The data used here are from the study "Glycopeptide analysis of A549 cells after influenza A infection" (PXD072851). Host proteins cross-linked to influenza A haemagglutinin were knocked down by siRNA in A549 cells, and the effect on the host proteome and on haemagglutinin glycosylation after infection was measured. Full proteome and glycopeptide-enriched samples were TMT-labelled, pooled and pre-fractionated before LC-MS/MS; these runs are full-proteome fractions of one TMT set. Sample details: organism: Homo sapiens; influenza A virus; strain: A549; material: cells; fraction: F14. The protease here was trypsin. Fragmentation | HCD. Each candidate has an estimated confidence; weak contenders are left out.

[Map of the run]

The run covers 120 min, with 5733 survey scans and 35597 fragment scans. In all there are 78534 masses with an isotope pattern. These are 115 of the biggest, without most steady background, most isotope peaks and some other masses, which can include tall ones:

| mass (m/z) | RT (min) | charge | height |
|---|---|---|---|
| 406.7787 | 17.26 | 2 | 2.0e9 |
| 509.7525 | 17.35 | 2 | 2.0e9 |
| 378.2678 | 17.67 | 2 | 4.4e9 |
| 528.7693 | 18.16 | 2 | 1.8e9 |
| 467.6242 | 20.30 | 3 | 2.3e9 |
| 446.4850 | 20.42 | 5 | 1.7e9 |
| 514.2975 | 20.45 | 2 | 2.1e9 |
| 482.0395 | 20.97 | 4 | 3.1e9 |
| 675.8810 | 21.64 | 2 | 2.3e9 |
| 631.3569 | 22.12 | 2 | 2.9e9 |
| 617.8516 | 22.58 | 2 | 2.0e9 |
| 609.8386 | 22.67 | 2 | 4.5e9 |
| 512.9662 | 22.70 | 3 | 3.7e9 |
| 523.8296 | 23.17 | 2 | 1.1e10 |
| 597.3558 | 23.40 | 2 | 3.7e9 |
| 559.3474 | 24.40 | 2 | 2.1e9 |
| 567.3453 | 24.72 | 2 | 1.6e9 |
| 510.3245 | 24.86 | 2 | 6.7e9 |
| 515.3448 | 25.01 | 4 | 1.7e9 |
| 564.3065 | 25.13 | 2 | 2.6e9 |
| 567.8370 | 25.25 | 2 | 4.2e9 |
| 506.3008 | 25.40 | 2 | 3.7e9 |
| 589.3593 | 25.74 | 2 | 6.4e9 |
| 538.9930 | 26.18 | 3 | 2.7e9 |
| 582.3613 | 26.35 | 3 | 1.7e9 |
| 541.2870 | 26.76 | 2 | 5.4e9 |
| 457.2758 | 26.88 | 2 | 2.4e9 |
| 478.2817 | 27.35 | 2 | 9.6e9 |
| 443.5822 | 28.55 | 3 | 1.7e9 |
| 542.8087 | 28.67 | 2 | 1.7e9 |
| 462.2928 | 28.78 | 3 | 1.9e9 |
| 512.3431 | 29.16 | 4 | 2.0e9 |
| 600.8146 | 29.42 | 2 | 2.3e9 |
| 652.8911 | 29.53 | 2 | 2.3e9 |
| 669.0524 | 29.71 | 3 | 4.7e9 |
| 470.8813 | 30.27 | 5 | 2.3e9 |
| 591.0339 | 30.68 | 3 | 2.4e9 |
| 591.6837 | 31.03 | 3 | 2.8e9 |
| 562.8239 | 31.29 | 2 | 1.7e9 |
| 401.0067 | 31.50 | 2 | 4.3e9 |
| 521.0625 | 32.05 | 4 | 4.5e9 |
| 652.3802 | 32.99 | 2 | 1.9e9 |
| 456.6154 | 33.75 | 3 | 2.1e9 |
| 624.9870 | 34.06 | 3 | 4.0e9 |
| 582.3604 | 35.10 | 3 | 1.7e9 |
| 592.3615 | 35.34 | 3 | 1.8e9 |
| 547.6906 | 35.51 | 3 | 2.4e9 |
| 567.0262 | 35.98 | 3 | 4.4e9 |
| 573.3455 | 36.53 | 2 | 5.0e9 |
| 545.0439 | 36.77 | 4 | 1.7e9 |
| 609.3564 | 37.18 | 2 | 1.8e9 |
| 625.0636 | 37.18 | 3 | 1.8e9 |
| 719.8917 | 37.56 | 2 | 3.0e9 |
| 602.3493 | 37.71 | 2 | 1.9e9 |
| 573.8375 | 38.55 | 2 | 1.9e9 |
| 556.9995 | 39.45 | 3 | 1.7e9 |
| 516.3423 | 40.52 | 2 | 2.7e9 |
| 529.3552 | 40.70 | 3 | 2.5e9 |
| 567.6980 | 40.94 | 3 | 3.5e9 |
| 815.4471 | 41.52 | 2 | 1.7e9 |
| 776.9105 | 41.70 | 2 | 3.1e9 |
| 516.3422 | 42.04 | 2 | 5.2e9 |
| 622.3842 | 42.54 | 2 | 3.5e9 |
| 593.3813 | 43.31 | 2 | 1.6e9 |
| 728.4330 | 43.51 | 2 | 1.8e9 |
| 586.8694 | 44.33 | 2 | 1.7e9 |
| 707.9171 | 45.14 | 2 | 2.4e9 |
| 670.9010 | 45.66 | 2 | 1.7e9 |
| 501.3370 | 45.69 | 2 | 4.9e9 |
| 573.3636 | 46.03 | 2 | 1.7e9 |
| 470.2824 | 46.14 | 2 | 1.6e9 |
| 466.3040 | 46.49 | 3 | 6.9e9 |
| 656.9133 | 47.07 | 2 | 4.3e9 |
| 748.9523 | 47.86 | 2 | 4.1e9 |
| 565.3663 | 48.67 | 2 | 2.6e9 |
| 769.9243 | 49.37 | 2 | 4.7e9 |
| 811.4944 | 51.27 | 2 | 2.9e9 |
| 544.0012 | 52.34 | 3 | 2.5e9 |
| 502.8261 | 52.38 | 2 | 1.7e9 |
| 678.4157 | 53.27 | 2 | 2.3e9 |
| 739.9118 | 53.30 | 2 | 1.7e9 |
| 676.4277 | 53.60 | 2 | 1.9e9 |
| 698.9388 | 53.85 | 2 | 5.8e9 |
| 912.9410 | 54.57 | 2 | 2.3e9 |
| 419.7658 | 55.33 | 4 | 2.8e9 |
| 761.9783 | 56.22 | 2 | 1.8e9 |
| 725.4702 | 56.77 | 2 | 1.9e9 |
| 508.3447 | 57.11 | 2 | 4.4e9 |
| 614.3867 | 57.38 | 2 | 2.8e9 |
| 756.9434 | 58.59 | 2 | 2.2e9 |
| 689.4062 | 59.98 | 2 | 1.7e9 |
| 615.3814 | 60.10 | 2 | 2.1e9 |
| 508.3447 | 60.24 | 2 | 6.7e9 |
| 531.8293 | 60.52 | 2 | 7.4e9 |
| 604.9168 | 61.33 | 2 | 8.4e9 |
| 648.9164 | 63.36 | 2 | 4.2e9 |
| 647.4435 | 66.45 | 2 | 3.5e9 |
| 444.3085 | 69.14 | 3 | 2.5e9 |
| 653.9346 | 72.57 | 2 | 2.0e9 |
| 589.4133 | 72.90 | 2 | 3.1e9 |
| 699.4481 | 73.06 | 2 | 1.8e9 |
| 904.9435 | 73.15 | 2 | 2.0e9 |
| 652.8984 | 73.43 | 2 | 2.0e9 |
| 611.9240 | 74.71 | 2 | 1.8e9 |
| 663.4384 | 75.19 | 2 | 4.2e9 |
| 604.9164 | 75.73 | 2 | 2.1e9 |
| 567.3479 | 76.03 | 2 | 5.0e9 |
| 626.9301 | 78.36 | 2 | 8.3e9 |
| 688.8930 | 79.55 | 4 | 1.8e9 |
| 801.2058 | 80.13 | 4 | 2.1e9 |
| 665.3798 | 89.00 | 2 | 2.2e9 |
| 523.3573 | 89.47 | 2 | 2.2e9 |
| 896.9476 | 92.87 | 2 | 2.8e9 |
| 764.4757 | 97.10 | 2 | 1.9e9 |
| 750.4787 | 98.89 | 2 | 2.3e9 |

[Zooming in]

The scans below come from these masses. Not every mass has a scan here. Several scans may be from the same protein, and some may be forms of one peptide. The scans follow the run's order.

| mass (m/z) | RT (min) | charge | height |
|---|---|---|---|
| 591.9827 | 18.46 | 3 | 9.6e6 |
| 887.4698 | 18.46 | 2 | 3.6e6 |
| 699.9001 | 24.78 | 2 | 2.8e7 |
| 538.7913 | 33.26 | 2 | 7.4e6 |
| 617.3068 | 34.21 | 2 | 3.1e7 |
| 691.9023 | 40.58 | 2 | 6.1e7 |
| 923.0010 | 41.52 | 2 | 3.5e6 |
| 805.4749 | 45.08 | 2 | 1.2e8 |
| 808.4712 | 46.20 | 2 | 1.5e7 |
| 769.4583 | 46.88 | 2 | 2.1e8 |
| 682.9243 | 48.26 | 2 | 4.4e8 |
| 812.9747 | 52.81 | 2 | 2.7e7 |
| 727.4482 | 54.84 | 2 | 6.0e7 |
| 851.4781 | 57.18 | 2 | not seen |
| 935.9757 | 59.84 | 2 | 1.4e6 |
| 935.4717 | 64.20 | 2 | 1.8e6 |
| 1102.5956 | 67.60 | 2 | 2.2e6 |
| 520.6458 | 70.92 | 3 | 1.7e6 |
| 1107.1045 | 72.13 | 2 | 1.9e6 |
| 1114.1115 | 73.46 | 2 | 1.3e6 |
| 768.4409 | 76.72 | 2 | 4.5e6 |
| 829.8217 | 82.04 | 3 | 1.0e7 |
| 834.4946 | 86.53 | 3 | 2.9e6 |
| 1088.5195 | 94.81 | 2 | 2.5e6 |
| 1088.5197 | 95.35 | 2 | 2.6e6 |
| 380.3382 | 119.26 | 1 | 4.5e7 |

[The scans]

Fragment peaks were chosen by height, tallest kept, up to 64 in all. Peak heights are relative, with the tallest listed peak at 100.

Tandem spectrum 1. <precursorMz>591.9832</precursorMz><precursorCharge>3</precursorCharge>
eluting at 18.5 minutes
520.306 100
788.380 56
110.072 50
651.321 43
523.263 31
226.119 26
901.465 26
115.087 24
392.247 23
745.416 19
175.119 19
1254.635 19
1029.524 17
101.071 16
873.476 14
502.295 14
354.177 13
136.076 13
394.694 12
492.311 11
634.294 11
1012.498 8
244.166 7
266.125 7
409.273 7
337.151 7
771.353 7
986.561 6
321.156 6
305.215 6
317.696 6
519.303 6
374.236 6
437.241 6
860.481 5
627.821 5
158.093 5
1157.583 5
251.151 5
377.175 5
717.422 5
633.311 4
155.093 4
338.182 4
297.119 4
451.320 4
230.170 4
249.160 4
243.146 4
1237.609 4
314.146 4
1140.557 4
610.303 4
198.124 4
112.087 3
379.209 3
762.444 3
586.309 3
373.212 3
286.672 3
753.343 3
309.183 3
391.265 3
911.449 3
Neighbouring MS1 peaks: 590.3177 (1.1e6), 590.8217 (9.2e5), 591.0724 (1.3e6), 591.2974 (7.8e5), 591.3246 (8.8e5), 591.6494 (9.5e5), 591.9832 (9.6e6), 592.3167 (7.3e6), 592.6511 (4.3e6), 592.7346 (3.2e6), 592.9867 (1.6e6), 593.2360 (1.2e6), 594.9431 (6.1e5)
Possible identities:
#1 [+304.2071]-SQPQQLHQGQYR (confidence 0.99)
Assigned peaks: 101.071 imm(Q), 110.072 imm(H), 112.087 imm(R-NH3), 136.076 imm(Y), 158.093 y1-NH3+, 175.119 y1+, 198.124 internal-QP-CO, 226.119 internal-QP, 251.151 internal-LH, 266.125 internal-HQ, 305.215 tag ion, 314.146 internal-QGQ, 321.156 y2-NH3+, 338.182 y2+, 354.177 internal-QPQ, 379.209 internal-QLH, 392.247 b1+, 394.694 y6++, 492.311 a2+, 502.295 b2-H2O+, 520.306 b2+, 523.263 y4+, 586.309 precursor-NH3+++, 627.821 y10++, 634.294 y5-NH3+, 651.321 y5+, 717.422 a4+, 745.416 b4+, 771.353 y6-NH3+, 788.380 y6+, 873.476 b5+, 901.465 y7+, 986.561 b6+, 1012.498 y8-NH3+, 1029.524 y8+, 1140.557 y9-NH3+, 1157.583 y9+, 1237.609 y10-NH3+, 1254.635 y10+

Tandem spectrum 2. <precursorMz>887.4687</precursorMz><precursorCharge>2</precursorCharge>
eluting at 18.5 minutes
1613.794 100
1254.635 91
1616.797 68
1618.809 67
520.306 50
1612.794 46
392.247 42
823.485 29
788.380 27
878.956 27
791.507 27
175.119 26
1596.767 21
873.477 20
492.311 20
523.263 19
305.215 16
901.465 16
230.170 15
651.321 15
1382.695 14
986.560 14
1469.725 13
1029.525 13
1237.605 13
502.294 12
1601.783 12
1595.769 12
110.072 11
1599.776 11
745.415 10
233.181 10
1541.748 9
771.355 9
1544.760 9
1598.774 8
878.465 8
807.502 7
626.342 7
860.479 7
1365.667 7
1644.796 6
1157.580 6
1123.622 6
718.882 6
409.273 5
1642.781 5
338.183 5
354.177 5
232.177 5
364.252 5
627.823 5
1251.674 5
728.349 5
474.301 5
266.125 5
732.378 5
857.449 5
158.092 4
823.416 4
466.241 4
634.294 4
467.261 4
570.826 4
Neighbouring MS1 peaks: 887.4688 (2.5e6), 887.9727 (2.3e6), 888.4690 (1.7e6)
The same neutral mass as scan 1, at another charge and at about the same time. Shared peaks include that scan's y4+, y5+, y6+, y7+, y8+, y9+, y10+ and y10++.
Possible identities:
#1 [+304.2071]-SQPQQLHQGQYR (confidence 0.99)
Assigned peaks: 110.072 imm(H), 158.092 y1-NH3+, 175.119 y1+, 266.125 internal-HQ, 305.215 tag ion, 338.183 y2+, 354.177 internal-QPQ, 364.252 a1+, 392.247 b1+, 466.241 y3+, 467.261 internal-PQQL, 492.311 a2+, 502.294 b2-H2O+, 520.306 b2+, 523.263 y4+, 626.342 b8++, 627.823 y10++, 634.294 y5-NH3+, 651.321 y5+, 718.882 b10++, 732.378 internal-PQQLHQ, 745.415 b4+, 771.355 y6-NH3+, 788.380 y6+, 873.477 b5+, 878.465 precursor-H2O++, 878.956 precursor-NH3++, 901.465 y7+, 986.560 b6+, 1029.525 y8+, 1123.622 b7+, 1157.580 y9+, 1237.605 y10-NH3+, 1251.674 b8+, 1254.635 y10+, 1365.667 y11-NH3+, 1382.695 y11+

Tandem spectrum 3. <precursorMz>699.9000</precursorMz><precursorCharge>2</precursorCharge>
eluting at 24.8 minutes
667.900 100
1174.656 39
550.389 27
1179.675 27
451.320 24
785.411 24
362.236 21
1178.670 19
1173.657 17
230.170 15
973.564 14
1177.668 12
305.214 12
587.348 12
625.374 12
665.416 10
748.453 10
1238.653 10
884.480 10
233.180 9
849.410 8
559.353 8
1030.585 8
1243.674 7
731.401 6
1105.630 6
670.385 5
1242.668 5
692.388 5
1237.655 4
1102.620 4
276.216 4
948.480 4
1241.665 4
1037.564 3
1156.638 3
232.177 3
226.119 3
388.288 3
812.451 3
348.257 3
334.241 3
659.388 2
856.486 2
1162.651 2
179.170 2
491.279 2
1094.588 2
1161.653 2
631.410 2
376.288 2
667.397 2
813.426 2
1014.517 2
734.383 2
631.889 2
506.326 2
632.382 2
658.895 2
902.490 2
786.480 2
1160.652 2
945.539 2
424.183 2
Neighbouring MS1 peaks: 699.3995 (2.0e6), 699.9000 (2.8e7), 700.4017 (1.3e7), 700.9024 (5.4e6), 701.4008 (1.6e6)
Possible identities:
#1 [+304.2071]-GPQM[+15.9949]DVK[+304.2071] (confidence 0.99)
Assigned peaks: 305.214 tag ion, 334.241 a1+, 362.236 b1+, 451.320 y1+, 550.389 y2+, 559.353 a3+, 587.348 b3+, 665.416 y3+, 667.900 precursor-CH4SO++, 670.385 b4-CH4SO+, 734.383 b4+, 748.453 y4-CH4SO+, 785.411 b5-CH4SO+, 812.451 y4+, 849.410 b5+, 884.480 b6-CH4SO+, 948.480 b6+, 973.564 y6-CH4SO+, 1037.564 y6+

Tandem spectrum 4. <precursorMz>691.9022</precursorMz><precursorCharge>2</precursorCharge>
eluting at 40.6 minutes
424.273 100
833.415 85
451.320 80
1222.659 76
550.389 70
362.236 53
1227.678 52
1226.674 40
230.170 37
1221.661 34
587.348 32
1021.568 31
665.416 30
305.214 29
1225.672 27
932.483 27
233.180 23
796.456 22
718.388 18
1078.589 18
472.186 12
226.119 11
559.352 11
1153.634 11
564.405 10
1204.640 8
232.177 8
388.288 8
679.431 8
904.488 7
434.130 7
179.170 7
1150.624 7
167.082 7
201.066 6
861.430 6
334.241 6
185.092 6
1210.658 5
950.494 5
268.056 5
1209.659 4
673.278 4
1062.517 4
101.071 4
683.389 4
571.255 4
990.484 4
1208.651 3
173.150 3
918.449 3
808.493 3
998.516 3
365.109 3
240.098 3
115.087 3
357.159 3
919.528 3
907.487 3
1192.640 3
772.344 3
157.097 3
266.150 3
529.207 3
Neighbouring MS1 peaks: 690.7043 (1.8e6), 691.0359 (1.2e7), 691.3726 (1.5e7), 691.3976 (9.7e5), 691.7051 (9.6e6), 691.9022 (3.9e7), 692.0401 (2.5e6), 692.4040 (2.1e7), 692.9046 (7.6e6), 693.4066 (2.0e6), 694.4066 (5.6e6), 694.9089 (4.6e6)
Relative to scan 3, the neutral mass is about 16.00 Da lighter. Shared peaks include scan 3's b1+, b3+, y1+, y2+ and y3+. Moved by the same mass: that scan's b4+ to 718.388, b5+ to 833.415, b6+ to 932.483, y4+ to 796.456, y6+ to 1021.568.
Possible identities:
#1 [+304.2071]-GPQMDVK[+304.2071] (confidence 0.99)
Assigned peaks: 101.071 imm(Q), 226.119 internal-PQ, 305.214 tag ion, 334.241 a1+, 357.159 internal-PQM, 362.236 b1+, 451.320 y1+, 472.186 internal-PQMD, 550.389 y2+, 559.352 a3+, 571.255 internal-PQMDV, 587.348 b3+, 665.416 y3+, 683.389 precursor-NH3++, 718.388 b4+, 796.456 y4+, 833.415 b5+, 904.488 a6+, 907.487 y5-NH3+, 932.483 b6+, 1021.568 y6+

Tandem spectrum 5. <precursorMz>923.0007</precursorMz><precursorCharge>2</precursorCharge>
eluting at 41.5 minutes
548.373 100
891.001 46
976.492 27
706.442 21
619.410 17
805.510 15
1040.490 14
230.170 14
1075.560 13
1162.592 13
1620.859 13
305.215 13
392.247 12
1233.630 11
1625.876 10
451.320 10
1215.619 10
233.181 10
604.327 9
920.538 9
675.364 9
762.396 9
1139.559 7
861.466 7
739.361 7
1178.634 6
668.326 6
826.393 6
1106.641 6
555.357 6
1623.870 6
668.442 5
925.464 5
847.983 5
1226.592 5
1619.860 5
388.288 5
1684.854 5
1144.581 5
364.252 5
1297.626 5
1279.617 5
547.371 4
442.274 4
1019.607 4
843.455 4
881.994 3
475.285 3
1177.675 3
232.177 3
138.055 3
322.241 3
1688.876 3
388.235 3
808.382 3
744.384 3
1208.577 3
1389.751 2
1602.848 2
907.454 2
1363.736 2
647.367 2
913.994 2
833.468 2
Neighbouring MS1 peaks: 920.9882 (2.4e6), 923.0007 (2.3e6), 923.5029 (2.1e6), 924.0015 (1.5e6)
Possible identities:
#1 [+304.2071]-SM[+15.9949]EASVDVSAPK[+304.2071] (confidence 0.99)
Assigned peaks: 305.215 tag ion, 364.252 a1+, 392.247 b1+, 451.320 y1+, 475.285 b2-CH4SO+, 548.373 y2+, 604.327 b3-CH4SO+, 619.410 y3+, 668.326 b3+, 675.364 b4-CH4SO+, 706.442 y4+, 739.361 b4+, 762.396 b5-CH4SO+, 805.510 y5+, 808.382 b5-H2O+, 826.393 b5+, 861.466 b6-CH4SO+, 891.001 precursor-CH4SO++, 907.454 b6-H2O+, 913.994 precursor-H2O++, 920.538 y6+, 925.464 b6+, 976.492 b7-CH4SO+, 1019.607 y7+, 1040.490 b7+, 1075.560 b8-CH4SO+, 1106.641 y8+, 1139.559 b8+, 1162.592 b9-CH4SO+, 1177.675 y9+, 1208.577 b9-H2O+, 1226.592 b9+, 1233.630 b10-CH4SO+, 1279.617 b10-H2O+, 1297.626 b10+, 1389.751 y11-CH4SO+

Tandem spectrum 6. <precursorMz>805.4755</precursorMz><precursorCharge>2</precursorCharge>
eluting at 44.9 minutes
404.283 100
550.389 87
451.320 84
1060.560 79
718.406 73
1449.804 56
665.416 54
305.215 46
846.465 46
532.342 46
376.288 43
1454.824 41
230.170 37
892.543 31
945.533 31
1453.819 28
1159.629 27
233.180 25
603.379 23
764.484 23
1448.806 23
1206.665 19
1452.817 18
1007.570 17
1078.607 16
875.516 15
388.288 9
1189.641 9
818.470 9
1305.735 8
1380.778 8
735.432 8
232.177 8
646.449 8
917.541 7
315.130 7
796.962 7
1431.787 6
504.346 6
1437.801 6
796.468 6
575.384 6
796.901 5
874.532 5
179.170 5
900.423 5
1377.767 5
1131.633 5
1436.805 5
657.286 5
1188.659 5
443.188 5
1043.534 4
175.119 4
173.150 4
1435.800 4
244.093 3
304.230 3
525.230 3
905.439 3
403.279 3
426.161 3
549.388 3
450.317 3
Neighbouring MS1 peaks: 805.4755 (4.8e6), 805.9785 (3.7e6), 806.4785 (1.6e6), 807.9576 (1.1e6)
Possible identities:
#1 [+304.2071]-VQADQVDVK[+304.2071] (confidence 0.99)
Assigned peaks: 244.093 internal-DQ, 305.215 tag ion, 315.130 internal-QAD, 376.288 a1+, 404.283 b1+, 443.188 internal-QADQ, 451.320 y1+, 504.346 a2+, 532.342 b2+, 550.389 y2+, 575.384 a3+, 603.379 b3+, 665.416 y3+, 718.406 b4+, 764.484 y4+, 796.468 precursor-H2O++, 796.962 precursor-NH3++, 818.470 a5+, 846.465 b5+, 874.532 y5-H2O+, 875.516 y5-NH3+, 892.543 y5+, 917.541 a6+, 945.533 b6+, 1007.570 y6+, 1043.534 b7-NH3+, 1060.560 b7+, 1078.607 y7+, 1131.633 a8+, 1159.629 b8+, 1188.659 y8-H2O+, 1189.641 y8-NH3+, 1206.665 y8+

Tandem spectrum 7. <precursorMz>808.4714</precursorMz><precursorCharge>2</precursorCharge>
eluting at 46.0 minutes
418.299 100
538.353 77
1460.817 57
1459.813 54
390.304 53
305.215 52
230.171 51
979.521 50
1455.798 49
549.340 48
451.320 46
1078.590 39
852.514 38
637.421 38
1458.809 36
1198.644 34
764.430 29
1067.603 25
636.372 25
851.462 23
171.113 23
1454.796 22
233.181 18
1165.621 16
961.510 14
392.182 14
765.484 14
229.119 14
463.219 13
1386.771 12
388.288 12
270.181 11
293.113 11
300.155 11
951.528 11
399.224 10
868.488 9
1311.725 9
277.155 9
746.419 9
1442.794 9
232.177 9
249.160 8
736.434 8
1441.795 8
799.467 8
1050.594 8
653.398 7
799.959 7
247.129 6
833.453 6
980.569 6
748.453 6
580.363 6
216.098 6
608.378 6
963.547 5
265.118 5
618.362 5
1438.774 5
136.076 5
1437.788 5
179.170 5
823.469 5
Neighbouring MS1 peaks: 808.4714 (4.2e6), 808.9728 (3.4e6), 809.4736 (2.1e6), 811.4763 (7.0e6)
Possible identities:
#1 [+304.2071]-IMSQSQVSK[+304.2071] (confidence 0.99)
Assigned peaks: 216.098 internal-SQ, 305.215 tag ion, 390.304 a1+, 418.299 b1+, 451.320 y1+, 538.353 y2+, 549.340 b2+, 608.378 a3+, 618.362 b3-H2O+, 636.372 b3+, 637.421 y3+, 736.434 a4+, 746.419 b4-H2O+, 748.453 y4-NH3+, 764.430 b4+, 765.484 y4+, 799.467 precursor-H2O++, 799.959 precursor-NH3++, 823.469 a5+, 833.453 b5-H2O+, 851.462 b5+, 852.514 y5+, 951.528 a6+, 961.510 b6-H2O+, 963.547 y6-NH3+, 979.521 b6+, 980.569 y6+, 1050.594 a7+, 1067.603 y7+, 1078.590 b7+, 1165.621 b8+, 1198.644 y8+

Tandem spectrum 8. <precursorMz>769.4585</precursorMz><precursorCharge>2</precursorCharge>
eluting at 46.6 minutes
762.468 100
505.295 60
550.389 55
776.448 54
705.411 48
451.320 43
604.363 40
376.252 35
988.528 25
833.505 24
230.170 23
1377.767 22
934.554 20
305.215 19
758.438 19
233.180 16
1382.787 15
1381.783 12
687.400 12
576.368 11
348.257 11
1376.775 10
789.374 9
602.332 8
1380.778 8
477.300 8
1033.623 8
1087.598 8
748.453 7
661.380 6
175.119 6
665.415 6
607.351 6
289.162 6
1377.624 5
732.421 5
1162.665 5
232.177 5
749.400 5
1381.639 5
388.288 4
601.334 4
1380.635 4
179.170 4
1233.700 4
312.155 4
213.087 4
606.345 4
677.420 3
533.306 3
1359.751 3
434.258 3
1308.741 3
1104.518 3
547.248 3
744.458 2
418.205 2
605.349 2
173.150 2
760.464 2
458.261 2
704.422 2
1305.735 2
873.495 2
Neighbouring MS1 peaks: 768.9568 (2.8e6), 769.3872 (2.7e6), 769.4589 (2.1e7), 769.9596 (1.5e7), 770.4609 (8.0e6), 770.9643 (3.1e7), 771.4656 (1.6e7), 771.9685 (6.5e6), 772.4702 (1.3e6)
Possible identities:
#1 [+304.2071]-AEVTAPDVK[+304.2071] (confidence 0.99)
Assigned peaks: 213.087 internal-PD, 305.215 tag ion, 312.155 internal-PDV, 348.257 a1+, 376.252 b1+, 451.320 y1+, 477.300 a2+, 505.295 b2+, 550.389 y2+, 576.368 a3+, 604.363 b3+, 665.415 y3+, 677.420 a4+, 687.400 b4-H2O+, 705.411 b4+, 744.458 y4-H2O+, 748.453 a5+, 758.438 b5-H2O+, 762.468 y4+, 776.448 b5+, 833.505 y5+, 873.495 b6+, 934.554 y6+, 988.528 b7+, 1033.623 y7+, 1087.598 b8+, 1162.665 y8+

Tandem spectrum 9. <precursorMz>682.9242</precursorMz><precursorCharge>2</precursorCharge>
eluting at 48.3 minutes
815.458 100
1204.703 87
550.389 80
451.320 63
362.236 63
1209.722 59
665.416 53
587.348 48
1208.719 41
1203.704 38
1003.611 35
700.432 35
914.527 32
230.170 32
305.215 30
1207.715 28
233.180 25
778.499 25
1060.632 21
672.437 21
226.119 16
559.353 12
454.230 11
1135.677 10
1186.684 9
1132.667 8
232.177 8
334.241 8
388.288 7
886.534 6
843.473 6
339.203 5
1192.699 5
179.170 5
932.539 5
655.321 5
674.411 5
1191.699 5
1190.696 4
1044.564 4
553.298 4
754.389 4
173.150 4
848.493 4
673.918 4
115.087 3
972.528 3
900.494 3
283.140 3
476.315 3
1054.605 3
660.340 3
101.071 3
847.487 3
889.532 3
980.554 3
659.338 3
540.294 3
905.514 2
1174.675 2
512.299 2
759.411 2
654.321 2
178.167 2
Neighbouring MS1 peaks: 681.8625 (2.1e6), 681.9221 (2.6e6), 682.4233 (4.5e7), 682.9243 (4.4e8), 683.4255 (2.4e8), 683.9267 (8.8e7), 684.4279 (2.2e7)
Possible identities:
#1 [+304.2071]-GPQIDVK[+304.2071] (confidence 0.50)
#2 [+304.2071]-GPQLDVK[+304.2071] (confidence 0.50)
The I/L forms fit the peaks equally well.
Assigned peaks under the best match: 101.071 imm(Q), 226.119 internal-PQ, 305.215 tag ion, 334.241 a1+, 339.203 internal-PQI, 362.236 b1+, 451.320 y1+, 454.230 internal-PQID, 550.389 y2+, 553.298 internal-PQIDV, 559.353 a3+, 587.348 b3+, 665.416 y3+, 672.437 a4+, 673.918 precursor-H2O++, 674.411 precursor-NH3++, 700.432 b4+, 778.499 y4+, 815.458 b5+, 886.534 a6+, 889.532 y5-NH3+, 914.527 b6+, 1003.611 y6+

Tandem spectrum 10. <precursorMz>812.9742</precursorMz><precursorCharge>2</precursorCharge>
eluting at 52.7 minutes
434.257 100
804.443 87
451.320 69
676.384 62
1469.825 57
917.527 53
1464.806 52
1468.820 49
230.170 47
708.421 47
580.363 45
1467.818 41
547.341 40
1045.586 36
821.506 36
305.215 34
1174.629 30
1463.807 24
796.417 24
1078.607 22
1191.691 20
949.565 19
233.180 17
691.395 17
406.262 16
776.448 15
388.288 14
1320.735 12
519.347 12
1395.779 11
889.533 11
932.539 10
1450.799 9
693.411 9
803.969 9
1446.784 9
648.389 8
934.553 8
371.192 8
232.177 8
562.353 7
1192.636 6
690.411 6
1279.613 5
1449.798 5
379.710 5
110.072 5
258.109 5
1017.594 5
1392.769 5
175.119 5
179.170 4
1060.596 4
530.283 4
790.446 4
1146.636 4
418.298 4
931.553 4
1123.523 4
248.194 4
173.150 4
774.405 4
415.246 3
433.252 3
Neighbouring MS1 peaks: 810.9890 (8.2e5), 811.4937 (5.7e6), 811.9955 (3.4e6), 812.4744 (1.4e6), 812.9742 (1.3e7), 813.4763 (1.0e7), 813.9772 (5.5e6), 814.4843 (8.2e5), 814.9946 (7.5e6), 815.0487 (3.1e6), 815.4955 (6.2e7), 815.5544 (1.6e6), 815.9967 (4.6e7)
Possible identities:
#1 [+304.2071]-EIEQLQEK[+304.2071] (confidence 0.99)
Assigned peaks: 258.109 internal-EQ, 305.215 tag ion, 371.192 internal-IEQ, 406.262 a1+, 434.257 b1+, 451.320 y1+, 519.347 a2+, 547.341 b2+, 562.353 y2-H2O+, 580.363 y2+, 648.389 a3+, 676.384 b3+, 690.411 y3-H2O+, 691.395 y3-NH3+, 708.421 y3+, 776.448 a4+, 803.969 precursor-H2O++, 804.443 b4+, 821.506 y4+, 889.533 a5+, 917.527 b5+, 931.553 y5-H2O+, 932.539 y5-NH3+, 949.565 y5+, 1017.594 a6+, 1045.586 b6+, 1060.596 y6-H2O+, 1078.607 y6+, 1146.636 a7+, 1174.629 b7+, 1191.691 y7+

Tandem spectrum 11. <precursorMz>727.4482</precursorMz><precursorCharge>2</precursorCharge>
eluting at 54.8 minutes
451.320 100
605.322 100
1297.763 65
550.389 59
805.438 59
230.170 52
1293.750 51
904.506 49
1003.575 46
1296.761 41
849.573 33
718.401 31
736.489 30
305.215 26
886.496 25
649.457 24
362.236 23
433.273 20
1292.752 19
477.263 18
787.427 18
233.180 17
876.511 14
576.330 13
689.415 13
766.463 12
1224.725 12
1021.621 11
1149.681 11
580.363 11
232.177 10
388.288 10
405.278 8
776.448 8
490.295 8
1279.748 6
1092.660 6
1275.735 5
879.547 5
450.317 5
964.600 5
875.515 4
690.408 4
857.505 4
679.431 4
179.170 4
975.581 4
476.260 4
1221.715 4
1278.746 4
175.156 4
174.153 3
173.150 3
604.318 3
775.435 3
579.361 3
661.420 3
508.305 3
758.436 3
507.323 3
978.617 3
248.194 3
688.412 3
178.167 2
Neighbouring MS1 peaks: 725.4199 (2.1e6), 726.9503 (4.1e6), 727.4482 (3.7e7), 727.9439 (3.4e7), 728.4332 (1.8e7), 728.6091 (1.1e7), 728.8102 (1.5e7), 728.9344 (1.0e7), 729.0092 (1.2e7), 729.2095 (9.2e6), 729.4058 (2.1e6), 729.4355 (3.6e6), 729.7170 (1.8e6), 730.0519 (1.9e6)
Possible identities:
#1 [+304.2071]-GAGDLSVVK[+304.2071] (confidence 0.99)
Assigned peaks: 305.215 tag ion, 362.236 b1+, 405.278 a2+, 433.273 b2+, 451.320 y1+, 490.295 b3+, 550.389 y2+, 605.322 b4+, 649.457 y3+, 690.408 a5+, 718.401 b5+, 736.489 y4+, 787.427 b6-H2O+, 805.438 b6+, 849.573 y5+, 876.511 a7+, 886.496 b7-H2O+, 904.506 b7+, 964.600 y6+, 975.581 a8+, 1003.575 b8+, 1021.621 y7+, 1092.660 y8+

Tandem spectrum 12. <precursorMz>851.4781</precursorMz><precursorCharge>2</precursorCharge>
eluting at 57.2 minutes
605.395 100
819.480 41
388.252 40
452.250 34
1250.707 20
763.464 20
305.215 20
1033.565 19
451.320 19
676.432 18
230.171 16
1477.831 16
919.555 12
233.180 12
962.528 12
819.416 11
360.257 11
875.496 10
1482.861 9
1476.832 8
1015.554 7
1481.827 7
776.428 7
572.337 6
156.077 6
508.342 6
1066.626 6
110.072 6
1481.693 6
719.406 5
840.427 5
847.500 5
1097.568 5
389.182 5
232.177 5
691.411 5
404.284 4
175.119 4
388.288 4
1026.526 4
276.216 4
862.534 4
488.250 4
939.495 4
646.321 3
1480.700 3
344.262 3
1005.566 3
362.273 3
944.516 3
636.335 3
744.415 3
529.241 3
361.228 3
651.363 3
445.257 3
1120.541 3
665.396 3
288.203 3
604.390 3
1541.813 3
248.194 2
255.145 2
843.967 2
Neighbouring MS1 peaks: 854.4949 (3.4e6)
Possible identities:
#1 [+304.2071]-M[+15.9949]PSFGVSAPGK[+304.2071] (confidence 0.99)
Assigned peaks: 305.215 tag ion, 389.182 internal-PSFG, 451.320 y1+, 452.250 b1+, 488.250 internal-PSFGV, 508.342 y2+, 572.337 b3-CH4SO+, 605.395 y3+, 636.335 b3+, 676.432 y4+, 719.406 b4-CH4SO+, 763.464 y5+, 776.428 b5-CH4SO+, 819.480 precursor-CH4SO++, 840.427 b5+, 862.534 y6+, 875.496 b6-CH4SO+, 919.555 y7+, 939.495 b6+, 962.528 b7-CH4SO+, 1026.526 b7+, 1033.565 b8-CH4SO+, 1066.626 y8+, 1097.568 b8+, 1250.707 y10+

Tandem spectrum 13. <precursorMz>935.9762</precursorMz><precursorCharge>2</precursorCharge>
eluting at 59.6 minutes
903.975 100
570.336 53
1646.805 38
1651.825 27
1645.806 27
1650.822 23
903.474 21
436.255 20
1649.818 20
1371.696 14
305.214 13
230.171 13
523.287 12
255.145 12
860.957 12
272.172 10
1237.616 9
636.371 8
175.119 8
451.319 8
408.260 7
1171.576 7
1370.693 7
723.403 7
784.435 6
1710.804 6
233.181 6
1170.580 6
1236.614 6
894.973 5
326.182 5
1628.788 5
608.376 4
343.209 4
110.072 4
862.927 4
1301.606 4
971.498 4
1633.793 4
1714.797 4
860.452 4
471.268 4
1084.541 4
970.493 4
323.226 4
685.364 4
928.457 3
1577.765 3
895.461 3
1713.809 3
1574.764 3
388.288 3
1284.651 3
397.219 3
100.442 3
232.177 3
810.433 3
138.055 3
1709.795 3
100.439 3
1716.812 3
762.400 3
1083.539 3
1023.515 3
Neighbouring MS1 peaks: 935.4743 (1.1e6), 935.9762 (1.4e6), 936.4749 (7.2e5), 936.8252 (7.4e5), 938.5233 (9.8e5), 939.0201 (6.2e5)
Possible identities:
#1 [+304.2071]-MSLSSM[+15.9949]EVDVQAPR with an M+1 precursor (confidence 0.99)
Assigned peaks: 175.119 y1+, 255.145 y2-NH3+, 272.172 y2+, 305.214 tag ion, 326.182 y3-NH3+, 343.209 y3+, 408.260 a1+, 436.255 b1+, 471.268 y4+, 523.287 b2+, 570.336 y5+, 608.376 a3+, 636.371 b3+, 685.364 y6+, 723.403 b4+, 784.435 y7+, 810.433 b5+, 895.461 y8-H2O+, 903.474 precursor-CH4SO++, 903.975 precursor-CH4SO++ M+1, 1083.539 y10-CH4SO+, 1084.541 y10-CH4SO+ M+1, 1170.580 y11-CH4SO+, 1171.576 y11-CH4SO+ M+1, 1236.614 b9-CH4SO+, 1237.616 b9-CH4SO+ M+1, 1370.693 y13-CH4SO+, 1371.696 y13-CH4SO+ M+1

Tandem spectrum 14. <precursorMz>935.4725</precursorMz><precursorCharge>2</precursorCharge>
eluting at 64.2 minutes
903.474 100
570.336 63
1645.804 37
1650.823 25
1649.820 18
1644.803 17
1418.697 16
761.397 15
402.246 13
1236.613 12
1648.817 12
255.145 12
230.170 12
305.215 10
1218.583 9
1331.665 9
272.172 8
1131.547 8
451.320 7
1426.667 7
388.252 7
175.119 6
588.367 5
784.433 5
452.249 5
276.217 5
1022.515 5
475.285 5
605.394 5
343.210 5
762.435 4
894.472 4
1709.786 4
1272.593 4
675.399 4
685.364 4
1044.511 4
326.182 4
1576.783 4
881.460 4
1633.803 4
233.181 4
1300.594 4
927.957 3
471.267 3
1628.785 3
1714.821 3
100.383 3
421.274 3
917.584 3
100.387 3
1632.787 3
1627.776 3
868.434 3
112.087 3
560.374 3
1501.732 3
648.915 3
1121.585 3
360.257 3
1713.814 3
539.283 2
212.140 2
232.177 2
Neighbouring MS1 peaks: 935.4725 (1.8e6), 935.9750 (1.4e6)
Possible identities:
#1 [+304.2071]-M[+15.9949]SLSSMEVDVQAPR (confidence 0.99)
Assigned peaks: 112.087 imm(R-NH3), 175.119 y1+, 255.145 y2-NH3+, 272.172 y2+, 305.215 tag ion, 326.182 y3-NH3+, 343.210 y3+, 452.249 b1+, 471.267 y4+, 475.285 b2-CH4SO+, 539.283 b2+, 570.336 y5+, 588.367 b3-CH4SO+, 675.399 b4-CH4SO+, 685.364 y6+, 762.435 b5-CH4SO+, 784.433 y7+, 903.474 precursor-CH4SO++, 1022.515 b7-CH4SO+, 1044.511 y9+, 1121.585 b8-CH4SO+, 1131.547 y10+, 1218.583 y11+, 1236.613 b9-CH4SO+, 1331.665 y12+, 1418.697 y13+

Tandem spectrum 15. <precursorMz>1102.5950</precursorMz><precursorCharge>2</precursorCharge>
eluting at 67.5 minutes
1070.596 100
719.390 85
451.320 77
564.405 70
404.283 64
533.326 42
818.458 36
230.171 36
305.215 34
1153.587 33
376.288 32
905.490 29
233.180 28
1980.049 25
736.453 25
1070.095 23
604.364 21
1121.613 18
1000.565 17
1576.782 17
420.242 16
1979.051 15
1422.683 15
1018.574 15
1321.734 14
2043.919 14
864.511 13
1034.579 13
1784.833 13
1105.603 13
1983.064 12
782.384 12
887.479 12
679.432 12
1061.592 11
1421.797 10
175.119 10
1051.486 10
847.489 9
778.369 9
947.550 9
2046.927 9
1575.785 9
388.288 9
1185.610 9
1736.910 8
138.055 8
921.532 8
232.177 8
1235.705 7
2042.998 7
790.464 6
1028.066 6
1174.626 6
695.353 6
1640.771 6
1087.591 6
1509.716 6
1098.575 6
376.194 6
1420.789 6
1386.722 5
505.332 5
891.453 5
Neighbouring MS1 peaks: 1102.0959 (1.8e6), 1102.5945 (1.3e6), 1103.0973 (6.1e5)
Possible identities:
#1 [+304.2071]-VEADVSLSSM[+15.9949]QGDLK[+304.2071] with an M+1 precursor (confidence 0.99)
Assigned peaks: 305.215 tag ion, 376.288 a1+, 404.283 b1+, 451.320 y1+, 505.332 a2+, 533.326 b2+, 564.405 y2+, 604.364 b3+, 679.432 y3+, 719.390 b4+, 736.453 y4+, 790.464 a5+, 818.458 b5+, 847.489 y5-NH3+, 864.511 y5+, 887.479 b6-H2O+, 891.453 y14-H2O++, 905.490 b6+, 947.550 y6-CH4SO+, 1000.565 b7-H2O+, 1018.574 b7+, 1034.579 y7-CH4SO+, 1070.095 precursor-CH4SO++, 1070.596 precursor-CH4SO++ M+1, 1087.591 b8-H2O+, 1098.575 y7+, 1105.603 b8+, 1121.613 y8-CH4SO+, 1174.626 b9-H2O+, 1185.610 y8+, 1321.734 y10-CH4SO+, 1420.789 y11-CH4SO+, 1421.797 y11-CH4SO+ M+1, 1575.785 b13-CH4SO+, 1576.782 b13-CH4SO+ M+1

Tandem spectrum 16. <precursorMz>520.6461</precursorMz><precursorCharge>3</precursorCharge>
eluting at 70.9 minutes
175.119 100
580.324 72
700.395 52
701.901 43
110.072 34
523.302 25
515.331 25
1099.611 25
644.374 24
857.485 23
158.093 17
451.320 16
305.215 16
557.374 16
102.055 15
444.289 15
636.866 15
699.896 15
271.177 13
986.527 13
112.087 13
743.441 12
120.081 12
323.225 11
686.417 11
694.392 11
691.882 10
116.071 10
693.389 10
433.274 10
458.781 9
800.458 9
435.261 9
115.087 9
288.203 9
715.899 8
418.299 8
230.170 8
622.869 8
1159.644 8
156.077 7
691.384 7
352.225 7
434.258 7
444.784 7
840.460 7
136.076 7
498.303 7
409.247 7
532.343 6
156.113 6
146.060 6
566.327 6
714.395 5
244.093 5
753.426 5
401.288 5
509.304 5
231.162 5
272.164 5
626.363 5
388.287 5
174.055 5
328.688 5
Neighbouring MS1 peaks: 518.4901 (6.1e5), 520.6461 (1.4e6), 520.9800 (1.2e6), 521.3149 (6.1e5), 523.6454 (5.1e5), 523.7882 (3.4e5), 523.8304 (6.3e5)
Possible identities:
#1 [+304.2071]-RLENVENLLR (confidence 0.99)
Assigned peaks: 102.055 imm(E), 112.087 imm(R-NH3), 158.093 y1-NH3+, 175.119 y1+, 231.162 b1++, 244.093 internal-EN, 271.177 y2-NH3+, 288.203 y2+, 305.215 tag ion, 352.225 b3++, 401.288 y3+, 409.247 b4++, 458.781 b5++, 498.303 y4-NH3+, 515.331 y4+, 523.302 b6++, 557.374 b2-NH3+, 580.324 b7++, 626.363 y5-H2O+, 636.866 b8++, 644.374 y5+, 686.417 b3-NH3+, 743.441 y6+, 800.458 b4-NH3+, 840.460 y7-NH3+, 857.485 y7+, 986.527 y8+, 1099.611 y9+, 1159.644 b7+

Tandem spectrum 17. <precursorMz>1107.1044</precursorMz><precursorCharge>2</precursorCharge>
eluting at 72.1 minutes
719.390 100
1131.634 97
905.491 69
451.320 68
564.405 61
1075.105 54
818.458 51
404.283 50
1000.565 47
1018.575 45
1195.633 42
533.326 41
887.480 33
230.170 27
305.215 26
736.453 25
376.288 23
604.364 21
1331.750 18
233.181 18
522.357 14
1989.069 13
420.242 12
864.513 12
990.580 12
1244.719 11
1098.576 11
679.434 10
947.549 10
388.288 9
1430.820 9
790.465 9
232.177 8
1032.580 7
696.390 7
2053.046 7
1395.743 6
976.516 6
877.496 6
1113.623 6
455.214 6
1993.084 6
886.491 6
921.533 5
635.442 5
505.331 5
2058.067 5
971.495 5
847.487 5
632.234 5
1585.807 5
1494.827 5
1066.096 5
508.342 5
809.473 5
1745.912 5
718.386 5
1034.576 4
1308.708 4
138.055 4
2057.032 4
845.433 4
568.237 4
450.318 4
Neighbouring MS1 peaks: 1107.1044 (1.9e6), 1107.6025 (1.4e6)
Possible identities:
#1 [+304.2071]-VEADVSLPSM[+15.9949]QGDLK[+304.2071] (confidence 0.99)
Assigned peaks: 305.215 tag ion, 376.288 a1+, 404.283 b1+, 451.320 y1+, 505.331 a2+, 533.326 b2+, 564.405 y2+, 604.364 b3+, 632.234 internal-PSM[+15.9949]QGD, 679.434 y3+, 719.390 b4+, 736.453 y4+, 790.465 a5+, 818.458 b5+, 847.487 y5-NH3+, 864.513 y5+, 877.496 a6+, 887.480 b6-H2O+, 905.491 b6+, 947.549 y6-CH4SO+, 990.580 a7+, 1000.565 b7-H2O+, 1018.575 b7+, 1034.576 y7-CH4SO+, 1075.105 precursor-CH4SO++, 1098.576 y7+, 1131.634 y8-CH4SO+, 1195.633 y8+, 1244.719 y9-CH4SO+, 1308.708 y9+, 1331.750 y10-CH4SO+, 1395.743 y10+, 1430.820 y11-CH4SO+, 1494.827 y11+, 1585.807 b13-CH4SO+

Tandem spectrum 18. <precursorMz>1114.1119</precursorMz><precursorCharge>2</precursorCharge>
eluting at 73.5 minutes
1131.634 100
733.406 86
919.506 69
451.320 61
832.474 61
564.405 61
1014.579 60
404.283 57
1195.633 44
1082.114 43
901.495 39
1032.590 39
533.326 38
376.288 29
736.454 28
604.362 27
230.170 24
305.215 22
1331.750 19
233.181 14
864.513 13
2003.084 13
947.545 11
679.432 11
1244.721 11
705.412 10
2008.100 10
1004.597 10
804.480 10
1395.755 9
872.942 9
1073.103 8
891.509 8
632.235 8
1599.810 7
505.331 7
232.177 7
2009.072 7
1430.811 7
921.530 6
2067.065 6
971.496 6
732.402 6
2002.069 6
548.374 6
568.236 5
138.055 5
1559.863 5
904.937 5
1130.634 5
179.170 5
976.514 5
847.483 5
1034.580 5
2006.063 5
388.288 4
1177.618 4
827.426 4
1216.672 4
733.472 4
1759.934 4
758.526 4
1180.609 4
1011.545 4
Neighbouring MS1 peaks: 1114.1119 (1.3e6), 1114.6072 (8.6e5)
Possible identities:
#1 [+304.2071]-VEAEVSLPSM[+15.9949]QGDLK[+304.2071] (confidence 0.99)
Assigned peaks: 305.215 tag ion, 376.288 a1+, 404.283 b1+, 451.320 y1+, 505.331 a2+, 533.326 b2+, 564.405 y2+, 604.362 b3+, 632.235 internal-PSM[+15.9949]QGD, 679.432 y3+, 705.412 a4+, 733.406 b4+, 736.454 y4+, 804.480 a5+, 832.474 b5+, 847.483 y5-NH3+, 864.513 y5+, 891.509 a6+, 901.495 b6-H2O+, 919.506 b6+, 947.545 y6-CH4SO+, 1004.597 a7+, 1011.545 y6+, 1014.579 b7-H2O+, 1032.590 b7+, 1034.580 y7-CH4SO+, 1082.114 precursor-CH4SO++, 1131.634 y8-CH4SO+, 1177.618 y8-H2O+, 1195.633 y8+, 1216.672 b9+, 1244.721 y9-CH4SO+, 1331.750 y10-CH4SO+, 1395.755 y10+, 1430.811 y11-CH4SO+, 1559.863 y12-CH4SO+, 1599.810 b13-CH4SO+, 1759.934 y14-CH4SO+

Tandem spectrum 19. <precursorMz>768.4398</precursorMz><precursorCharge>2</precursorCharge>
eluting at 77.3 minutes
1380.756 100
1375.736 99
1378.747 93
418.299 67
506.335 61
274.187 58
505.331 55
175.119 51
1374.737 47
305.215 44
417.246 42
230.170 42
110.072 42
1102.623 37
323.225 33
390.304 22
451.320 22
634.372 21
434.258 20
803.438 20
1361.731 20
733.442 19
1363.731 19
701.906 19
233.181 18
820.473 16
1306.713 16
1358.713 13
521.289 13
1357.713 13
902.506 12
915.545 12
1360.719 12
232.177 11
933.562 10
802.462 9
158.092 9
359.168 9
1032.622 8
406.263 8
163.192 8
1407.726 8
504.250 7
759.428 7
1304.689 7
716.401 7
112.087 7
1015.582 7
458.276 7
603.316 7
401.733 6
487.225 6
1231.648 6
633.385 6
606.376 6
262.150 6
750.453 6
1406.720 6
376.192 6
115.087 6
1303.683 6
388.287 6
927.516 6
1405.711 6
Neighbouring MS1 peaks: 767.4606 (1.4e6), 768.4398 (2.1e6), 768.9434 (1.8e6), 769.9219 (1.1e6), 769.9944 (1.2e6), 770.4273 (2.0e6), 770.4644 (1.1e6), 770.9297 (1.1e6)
Possible identities:
#1 [+304.2071]-ESLVSLVQNSR (confidence 0.99)
Assigned peaks: 112.087 imm(R-NH3), 158.092 y1-NH3+, 175.119 y1+, 262.150 y2+, 305.215 tag ion, 359.168 y3-NH3+, 376.192 y3+, 406.263 a1+, 434.258 b1+, 487.225 y4-NH3+, 504.250 y4+, 521.289 b2+, 603.316 y5+, 606.376 a3+, 634.372 b3+, 716.401 y6+, 733.442 b4+, 759.428 precursor-H2O++, 802.462 b5-H2O+, 803.438 y7+, 820.473 b5+, 902.506 y8+, 915.545 b6-H2O+, 933.562 b6+, 1015.582 y9+, 1032.622 b7+, 1102.623 y10+

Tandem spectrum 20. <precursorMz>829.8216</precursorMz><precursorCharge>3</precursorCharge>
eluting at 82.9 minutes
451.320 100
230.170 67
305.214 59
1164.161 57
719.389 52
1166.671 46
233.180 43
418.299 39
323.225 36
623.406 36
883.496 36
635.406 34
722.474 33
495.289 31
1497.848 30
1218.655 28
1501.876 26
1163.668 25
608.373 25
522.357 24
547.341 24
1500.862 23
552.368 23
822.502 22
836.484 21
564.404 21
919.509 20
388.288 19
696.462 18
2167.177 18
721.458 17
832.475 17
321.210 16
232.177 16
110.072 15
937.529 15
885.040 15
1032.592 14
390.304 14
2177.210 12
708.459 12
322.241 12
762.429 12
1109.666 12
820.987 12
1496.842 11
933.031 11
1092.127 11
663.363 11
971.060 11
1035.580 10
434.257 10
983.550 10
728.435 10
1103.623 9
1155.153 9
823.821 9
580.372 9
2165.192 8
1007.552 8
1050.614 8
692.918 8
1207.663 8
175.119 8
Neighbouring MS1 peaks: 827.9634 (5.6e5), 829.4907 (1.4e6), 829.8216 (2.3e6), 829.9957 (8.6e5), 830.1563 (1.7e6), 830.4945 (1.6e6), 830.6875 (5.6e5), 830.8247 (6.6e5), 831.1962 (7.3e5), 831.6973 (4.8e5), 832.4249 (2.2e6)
Possible identities:
#1 [+304.2071]-LEGDLSLADK[+304.2071]DVTAK[+304.2071] (confidence 0.99)
Assigned peaks: 305.214 tag ion, 390.304 a1+, 418.299 b1+, 451.320 y1+, 522.357 y2+, 547.341 b2+, 623.406 y3+, 635.406 y6++, 663.363 internal-DK[+304.2071]D, 692.918 y7++, 719.389 b4+, 722.474 y4+, 728.435 y8++, 762.429 internal-DK[+304.2071]DV, 823.821 precursor-H2O+++, 832.475 b5+, 883.496 b11++, 885.040 y11++, 919.509 b6+, 933.031 b12++, 971.060 y13++, 983.550 b13++, 1032.592 b7+, 1035.580 y14++, 1103.623 b8+, 1218.655 b9+

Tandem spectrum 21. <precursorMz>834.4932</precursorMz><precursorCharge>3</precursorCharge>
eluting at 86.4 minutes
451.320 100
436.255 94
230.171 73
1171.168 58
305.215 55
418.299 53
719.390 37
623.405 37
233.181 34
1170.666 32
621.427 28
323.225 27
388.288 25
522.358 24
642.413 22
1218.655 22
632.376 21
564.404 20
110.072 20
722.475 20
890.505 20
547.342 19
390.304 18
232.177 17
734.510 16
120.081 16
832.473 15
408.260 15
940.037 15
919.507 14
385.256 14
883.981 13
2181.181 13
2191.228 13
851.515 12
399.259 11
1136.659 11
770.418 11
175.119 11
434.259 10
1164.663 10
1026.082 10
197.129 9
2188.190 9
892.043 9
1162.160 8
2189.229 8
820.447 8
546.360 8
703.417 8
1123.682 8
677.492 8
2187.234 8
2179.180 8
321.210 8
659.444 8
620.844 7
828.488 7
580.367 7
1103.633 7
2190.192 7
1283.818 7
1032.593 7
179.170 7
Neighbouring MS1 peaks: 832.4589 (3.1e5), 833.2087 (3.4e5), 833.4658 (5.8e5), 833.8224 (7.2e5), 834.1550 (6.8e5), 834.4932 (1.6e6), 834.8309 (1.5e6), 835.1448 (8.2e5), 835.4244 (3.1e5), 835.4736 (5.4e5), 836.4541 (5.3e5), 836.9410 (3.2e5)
Possible identities:
#1 [+304.2071]-LEGDLSLADK[+304.2071]EVTAK[+304.2071] (confidence 0.99)
Assigned peaks: 305.215 tag ion, 390.304 a1+, 418.299 b1+, 451.320 y1+, 522.358 y2+, 547.342 b2+, 623.405 y3+, 642.413 y6++, 719.390 b4+, 722.475 y4+, 828.488 precursor-H2O+++, 832.473 b5+, 851.515 y5+, 890.505 b11++, 892.043 y11++, 919.507 b6+, 940.037 b12++, 1026.082 b14++, 1032.593 b7+, 1103.633 b8+, 1218.655 b9+, 1283.818 y6+

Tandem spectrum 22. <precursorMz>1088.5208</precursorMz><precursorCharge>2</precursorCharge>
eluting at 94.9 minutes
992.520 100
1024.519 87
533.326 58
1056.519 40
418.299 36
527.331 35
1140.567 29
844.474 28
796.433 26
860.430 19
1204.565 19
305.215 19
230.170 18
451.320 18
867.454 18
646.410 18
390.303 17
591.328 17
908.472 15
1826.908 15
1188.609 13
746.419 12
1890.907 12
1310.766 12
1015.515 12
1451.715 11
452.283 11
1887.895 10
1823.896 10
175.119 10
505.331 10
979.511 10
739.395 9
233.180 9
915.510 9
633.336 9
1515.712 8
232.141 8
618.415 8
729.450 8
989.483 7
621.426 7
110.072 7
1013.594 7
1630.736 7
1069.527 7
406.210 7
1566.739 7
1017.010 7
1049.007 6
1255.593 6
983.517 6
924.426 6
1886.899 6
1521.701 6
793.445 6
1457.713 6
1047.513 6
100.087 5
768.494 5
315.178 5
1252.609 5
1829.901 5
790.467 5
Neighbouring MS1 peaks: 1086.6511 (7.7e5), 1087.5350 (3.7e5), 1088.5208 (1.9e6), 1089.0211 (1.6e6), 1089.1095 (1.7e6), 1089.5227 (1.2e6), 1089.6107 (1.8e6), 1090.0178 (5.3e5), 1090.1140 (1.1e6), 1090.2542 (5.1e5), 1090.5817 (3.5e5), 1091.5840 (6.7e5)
Possible identities:
#1 [+304.2071]-LDLM[+15.9949]DAGTDAMDVLM[+31.9898]GR (confidence 0.50)
#2 [+304.2071]-LDLM[+15.9949]DAGTDAM[+31.9898]DVLMGR (confidence 0.35)
The peaks do not settle the modification site.
Assigned peaks under the best match: 175.119 y1+, 232.141 y2+, 305.215 tag ion, 390.303 a1+, 418.299 b1+, 505.331 a2+, 533.326 b2+, 618.415 a3+, 646.410 b3+, 729.450 b4-CH4SO+, 793.445 b4+, 844.474 b5-CH4SO+, 908.472 b5+, 915.510 b6-CH4SO+, 924.426 y8+, 979.511 b6+, 1056.519 precursor-CH4SO++, 1188.609 b9-CH4SO+, 1252.609 b9+

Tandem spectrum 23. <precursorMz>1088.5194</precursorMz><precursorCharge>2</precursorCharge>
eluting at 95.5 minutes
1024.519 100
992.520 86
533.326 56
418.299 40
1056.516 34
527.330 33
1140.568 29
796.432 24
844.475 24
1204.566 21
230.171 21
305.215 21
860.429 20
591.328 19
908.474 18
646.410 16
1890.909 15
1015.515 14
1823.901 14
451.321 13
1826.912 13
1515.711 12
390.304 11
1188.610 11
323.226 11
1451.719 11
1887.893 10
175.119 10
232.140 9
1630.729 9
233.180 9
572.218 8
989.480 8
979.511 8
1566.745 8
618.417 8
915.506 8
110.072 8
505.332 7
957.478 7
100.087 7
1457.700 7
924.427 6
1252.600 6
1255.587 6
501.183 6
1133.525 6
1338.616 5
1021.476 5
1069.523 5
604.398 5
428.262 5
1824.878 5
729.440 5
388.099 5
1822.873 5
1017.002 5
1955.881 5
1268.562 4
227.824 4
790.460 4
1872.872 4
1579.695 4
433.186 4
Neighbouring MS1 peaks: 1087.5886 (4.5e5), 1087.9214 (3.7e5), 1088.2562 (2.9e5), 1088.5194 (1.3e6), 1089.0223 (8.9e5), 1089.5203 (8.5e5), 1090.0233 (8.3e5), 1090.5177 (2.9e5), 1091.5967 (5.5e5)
Possible identities:
#1 [+304.2071]-LDLM[+15.9949]DAGTDAMDVLM[+31.9898]GR (confidence 0.50)
#2 [+304.2071]-LDLM[+15.9949]DAGTDAM[+31.9898]DVLMGR (confidence 0.35)
The peaks do not settle the modification site.
Assigned peaks under the best match: 175.119 y1+, 232.140 y2+, 305.215 tag ion, 390.304 a1+, 418.299 b1+, 505.332 a2+, 533.326 b2+, 618.417 a3+, 646.410 b3+, 844.475 b5-CH4SO+, 908.474 b5+, 915.506 b6-CH4SO+, 924.427 y8+, 979.511 b6+, 1056.516 precursor-CH4SO++, 1188.610 b9-CH4SO+, 1252.600 b9+, 1268.562 y12+

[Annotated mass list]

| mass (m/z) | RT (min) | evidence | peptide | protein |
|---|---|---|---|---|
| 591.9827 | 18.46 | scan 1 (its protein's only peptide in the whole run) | [+304.2071]-SQPQQLHQGQYR | TDRD3 (rests on one peptide) |
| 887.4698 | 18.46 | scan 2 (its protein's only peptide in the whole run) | [+304.2071]-SQPQQLHQGQYR | TDRD3 (rests on one peptide) |
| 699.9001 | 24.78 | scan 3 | [+304.2071]-GPQM[+15.9949]DVK[+304.2071] | AHNAK2 |
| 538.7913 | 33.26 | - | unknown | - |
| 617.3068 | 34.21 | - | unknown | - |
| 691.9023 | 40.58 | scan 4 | [+304.2071]-GPQMDVK[+304.2071] | AHNAK2 |
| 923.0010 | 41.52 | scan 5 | [+304.2071]-SM[+15.9949]EASVDVSAPK[+304.2071] | AHNAK2 |
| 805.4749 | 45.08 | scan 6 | [+304.2071]-VQADQVDVK[+304.2071] | AHNAK2 |
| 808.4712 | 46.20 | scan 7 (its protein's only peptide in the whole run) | [+304.2071]-IMSQSQVSK[+304.2071] | MRE11 (rests on one peptide) |
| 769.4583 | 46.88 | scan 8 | [+304.2071]-AEVTAPDVK[+304.2071] | AHNAK2 |
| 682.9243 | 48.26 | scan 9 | [+304.2071]-GPQIDVK[+304.2071] (I or L uncertain) | AHNAK2 |
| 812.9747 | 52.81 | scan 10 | [+304.2071]-EIEQLQEK[+304.2071] | MIS12 |
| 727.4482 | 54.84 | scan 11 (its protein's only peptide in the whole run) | [+304.2071]-GAGDLSVVK[+304.2071] | PECR (rests on one peptide) |
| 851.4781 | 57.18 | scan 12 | [+304.2071]-M[+15.9949]PSFGVSAPGK[+304.2071] | AHNAK2 |
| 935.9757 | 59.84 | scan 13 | [+304.2071]-MSLSSM[+15.9949]EVDVQAPR with an M+1 precursor | AHNAK2 |
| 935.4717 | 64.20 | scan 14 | [+304.2071]-M[+15.9949]SLSSMEVDVQAPR | AHNAK2 |
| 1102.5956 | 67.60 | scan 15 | [+304.2071]-VEADVSLSSM[+15.9949]QGDLK[+304.2071] with an M+1 precursor | AHNAK2 |
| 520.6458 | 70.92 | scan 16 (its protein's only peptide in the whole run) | [+304.2071]-RLENVENLLR | ZNF212 (or a close relative) (rests on one peptide) |
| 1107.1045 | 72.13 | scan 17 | [+304.2071]-VEADVSLPSM[+15.9949]QGDLK[+304.2071] | AHNAK2 |
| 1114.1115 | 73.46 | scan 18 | [+304.2071]-VEAEVSLPSM[+15.9949]QGDLK[+304.2071] | AHNAK2 |
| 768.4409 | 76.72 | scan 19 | [+304.2071]-ESLVSLVQNSR | MIS12 |
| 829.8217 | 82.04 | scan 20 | [+304.2071]-LEGDLSLADK[+304.2071]DVTAK[+304.2071] | AHNAK2 |
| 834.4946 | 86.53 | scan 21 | [+304.2071]-LEGDLSLADK[+304.2071]EVTAK[+304.2071] | AHNAK2 |
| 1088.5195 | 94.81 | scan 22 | [+304.2071]-LDLM[+15.9949]DAGTDAMDVLM[+31.9898]GR (site uncertain) | DNM1L |
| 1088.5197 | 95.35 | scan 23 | [+304.2071]-LDLM[+15.9949]DAGTDAMDVLM[+31.9898]GR (site uncertain) | DNM1L |
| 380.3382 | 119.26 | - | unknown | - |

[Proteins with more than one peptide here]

- Scans 3, 4, 5, 6, 8, 9, 12, 13, 14, 15, 17, 18, 20 and 21: 12 peptides of Protein AHNAK2 (AHNAK2, Q8IVF2). These scans cover residues 693-704, 785-807, 815-829, 840-850, 863-877, 933-939, 980-994, 1057-1065, 1193-1207, 1758-1764 and 1853-1867 of its 5795 residues.
- Scans 10 and 19: 2 peptides of Protein MIS12 homolog (MIS12, Q9H081). These scans cover residues 120-127 and 176-186 of its 205 residues.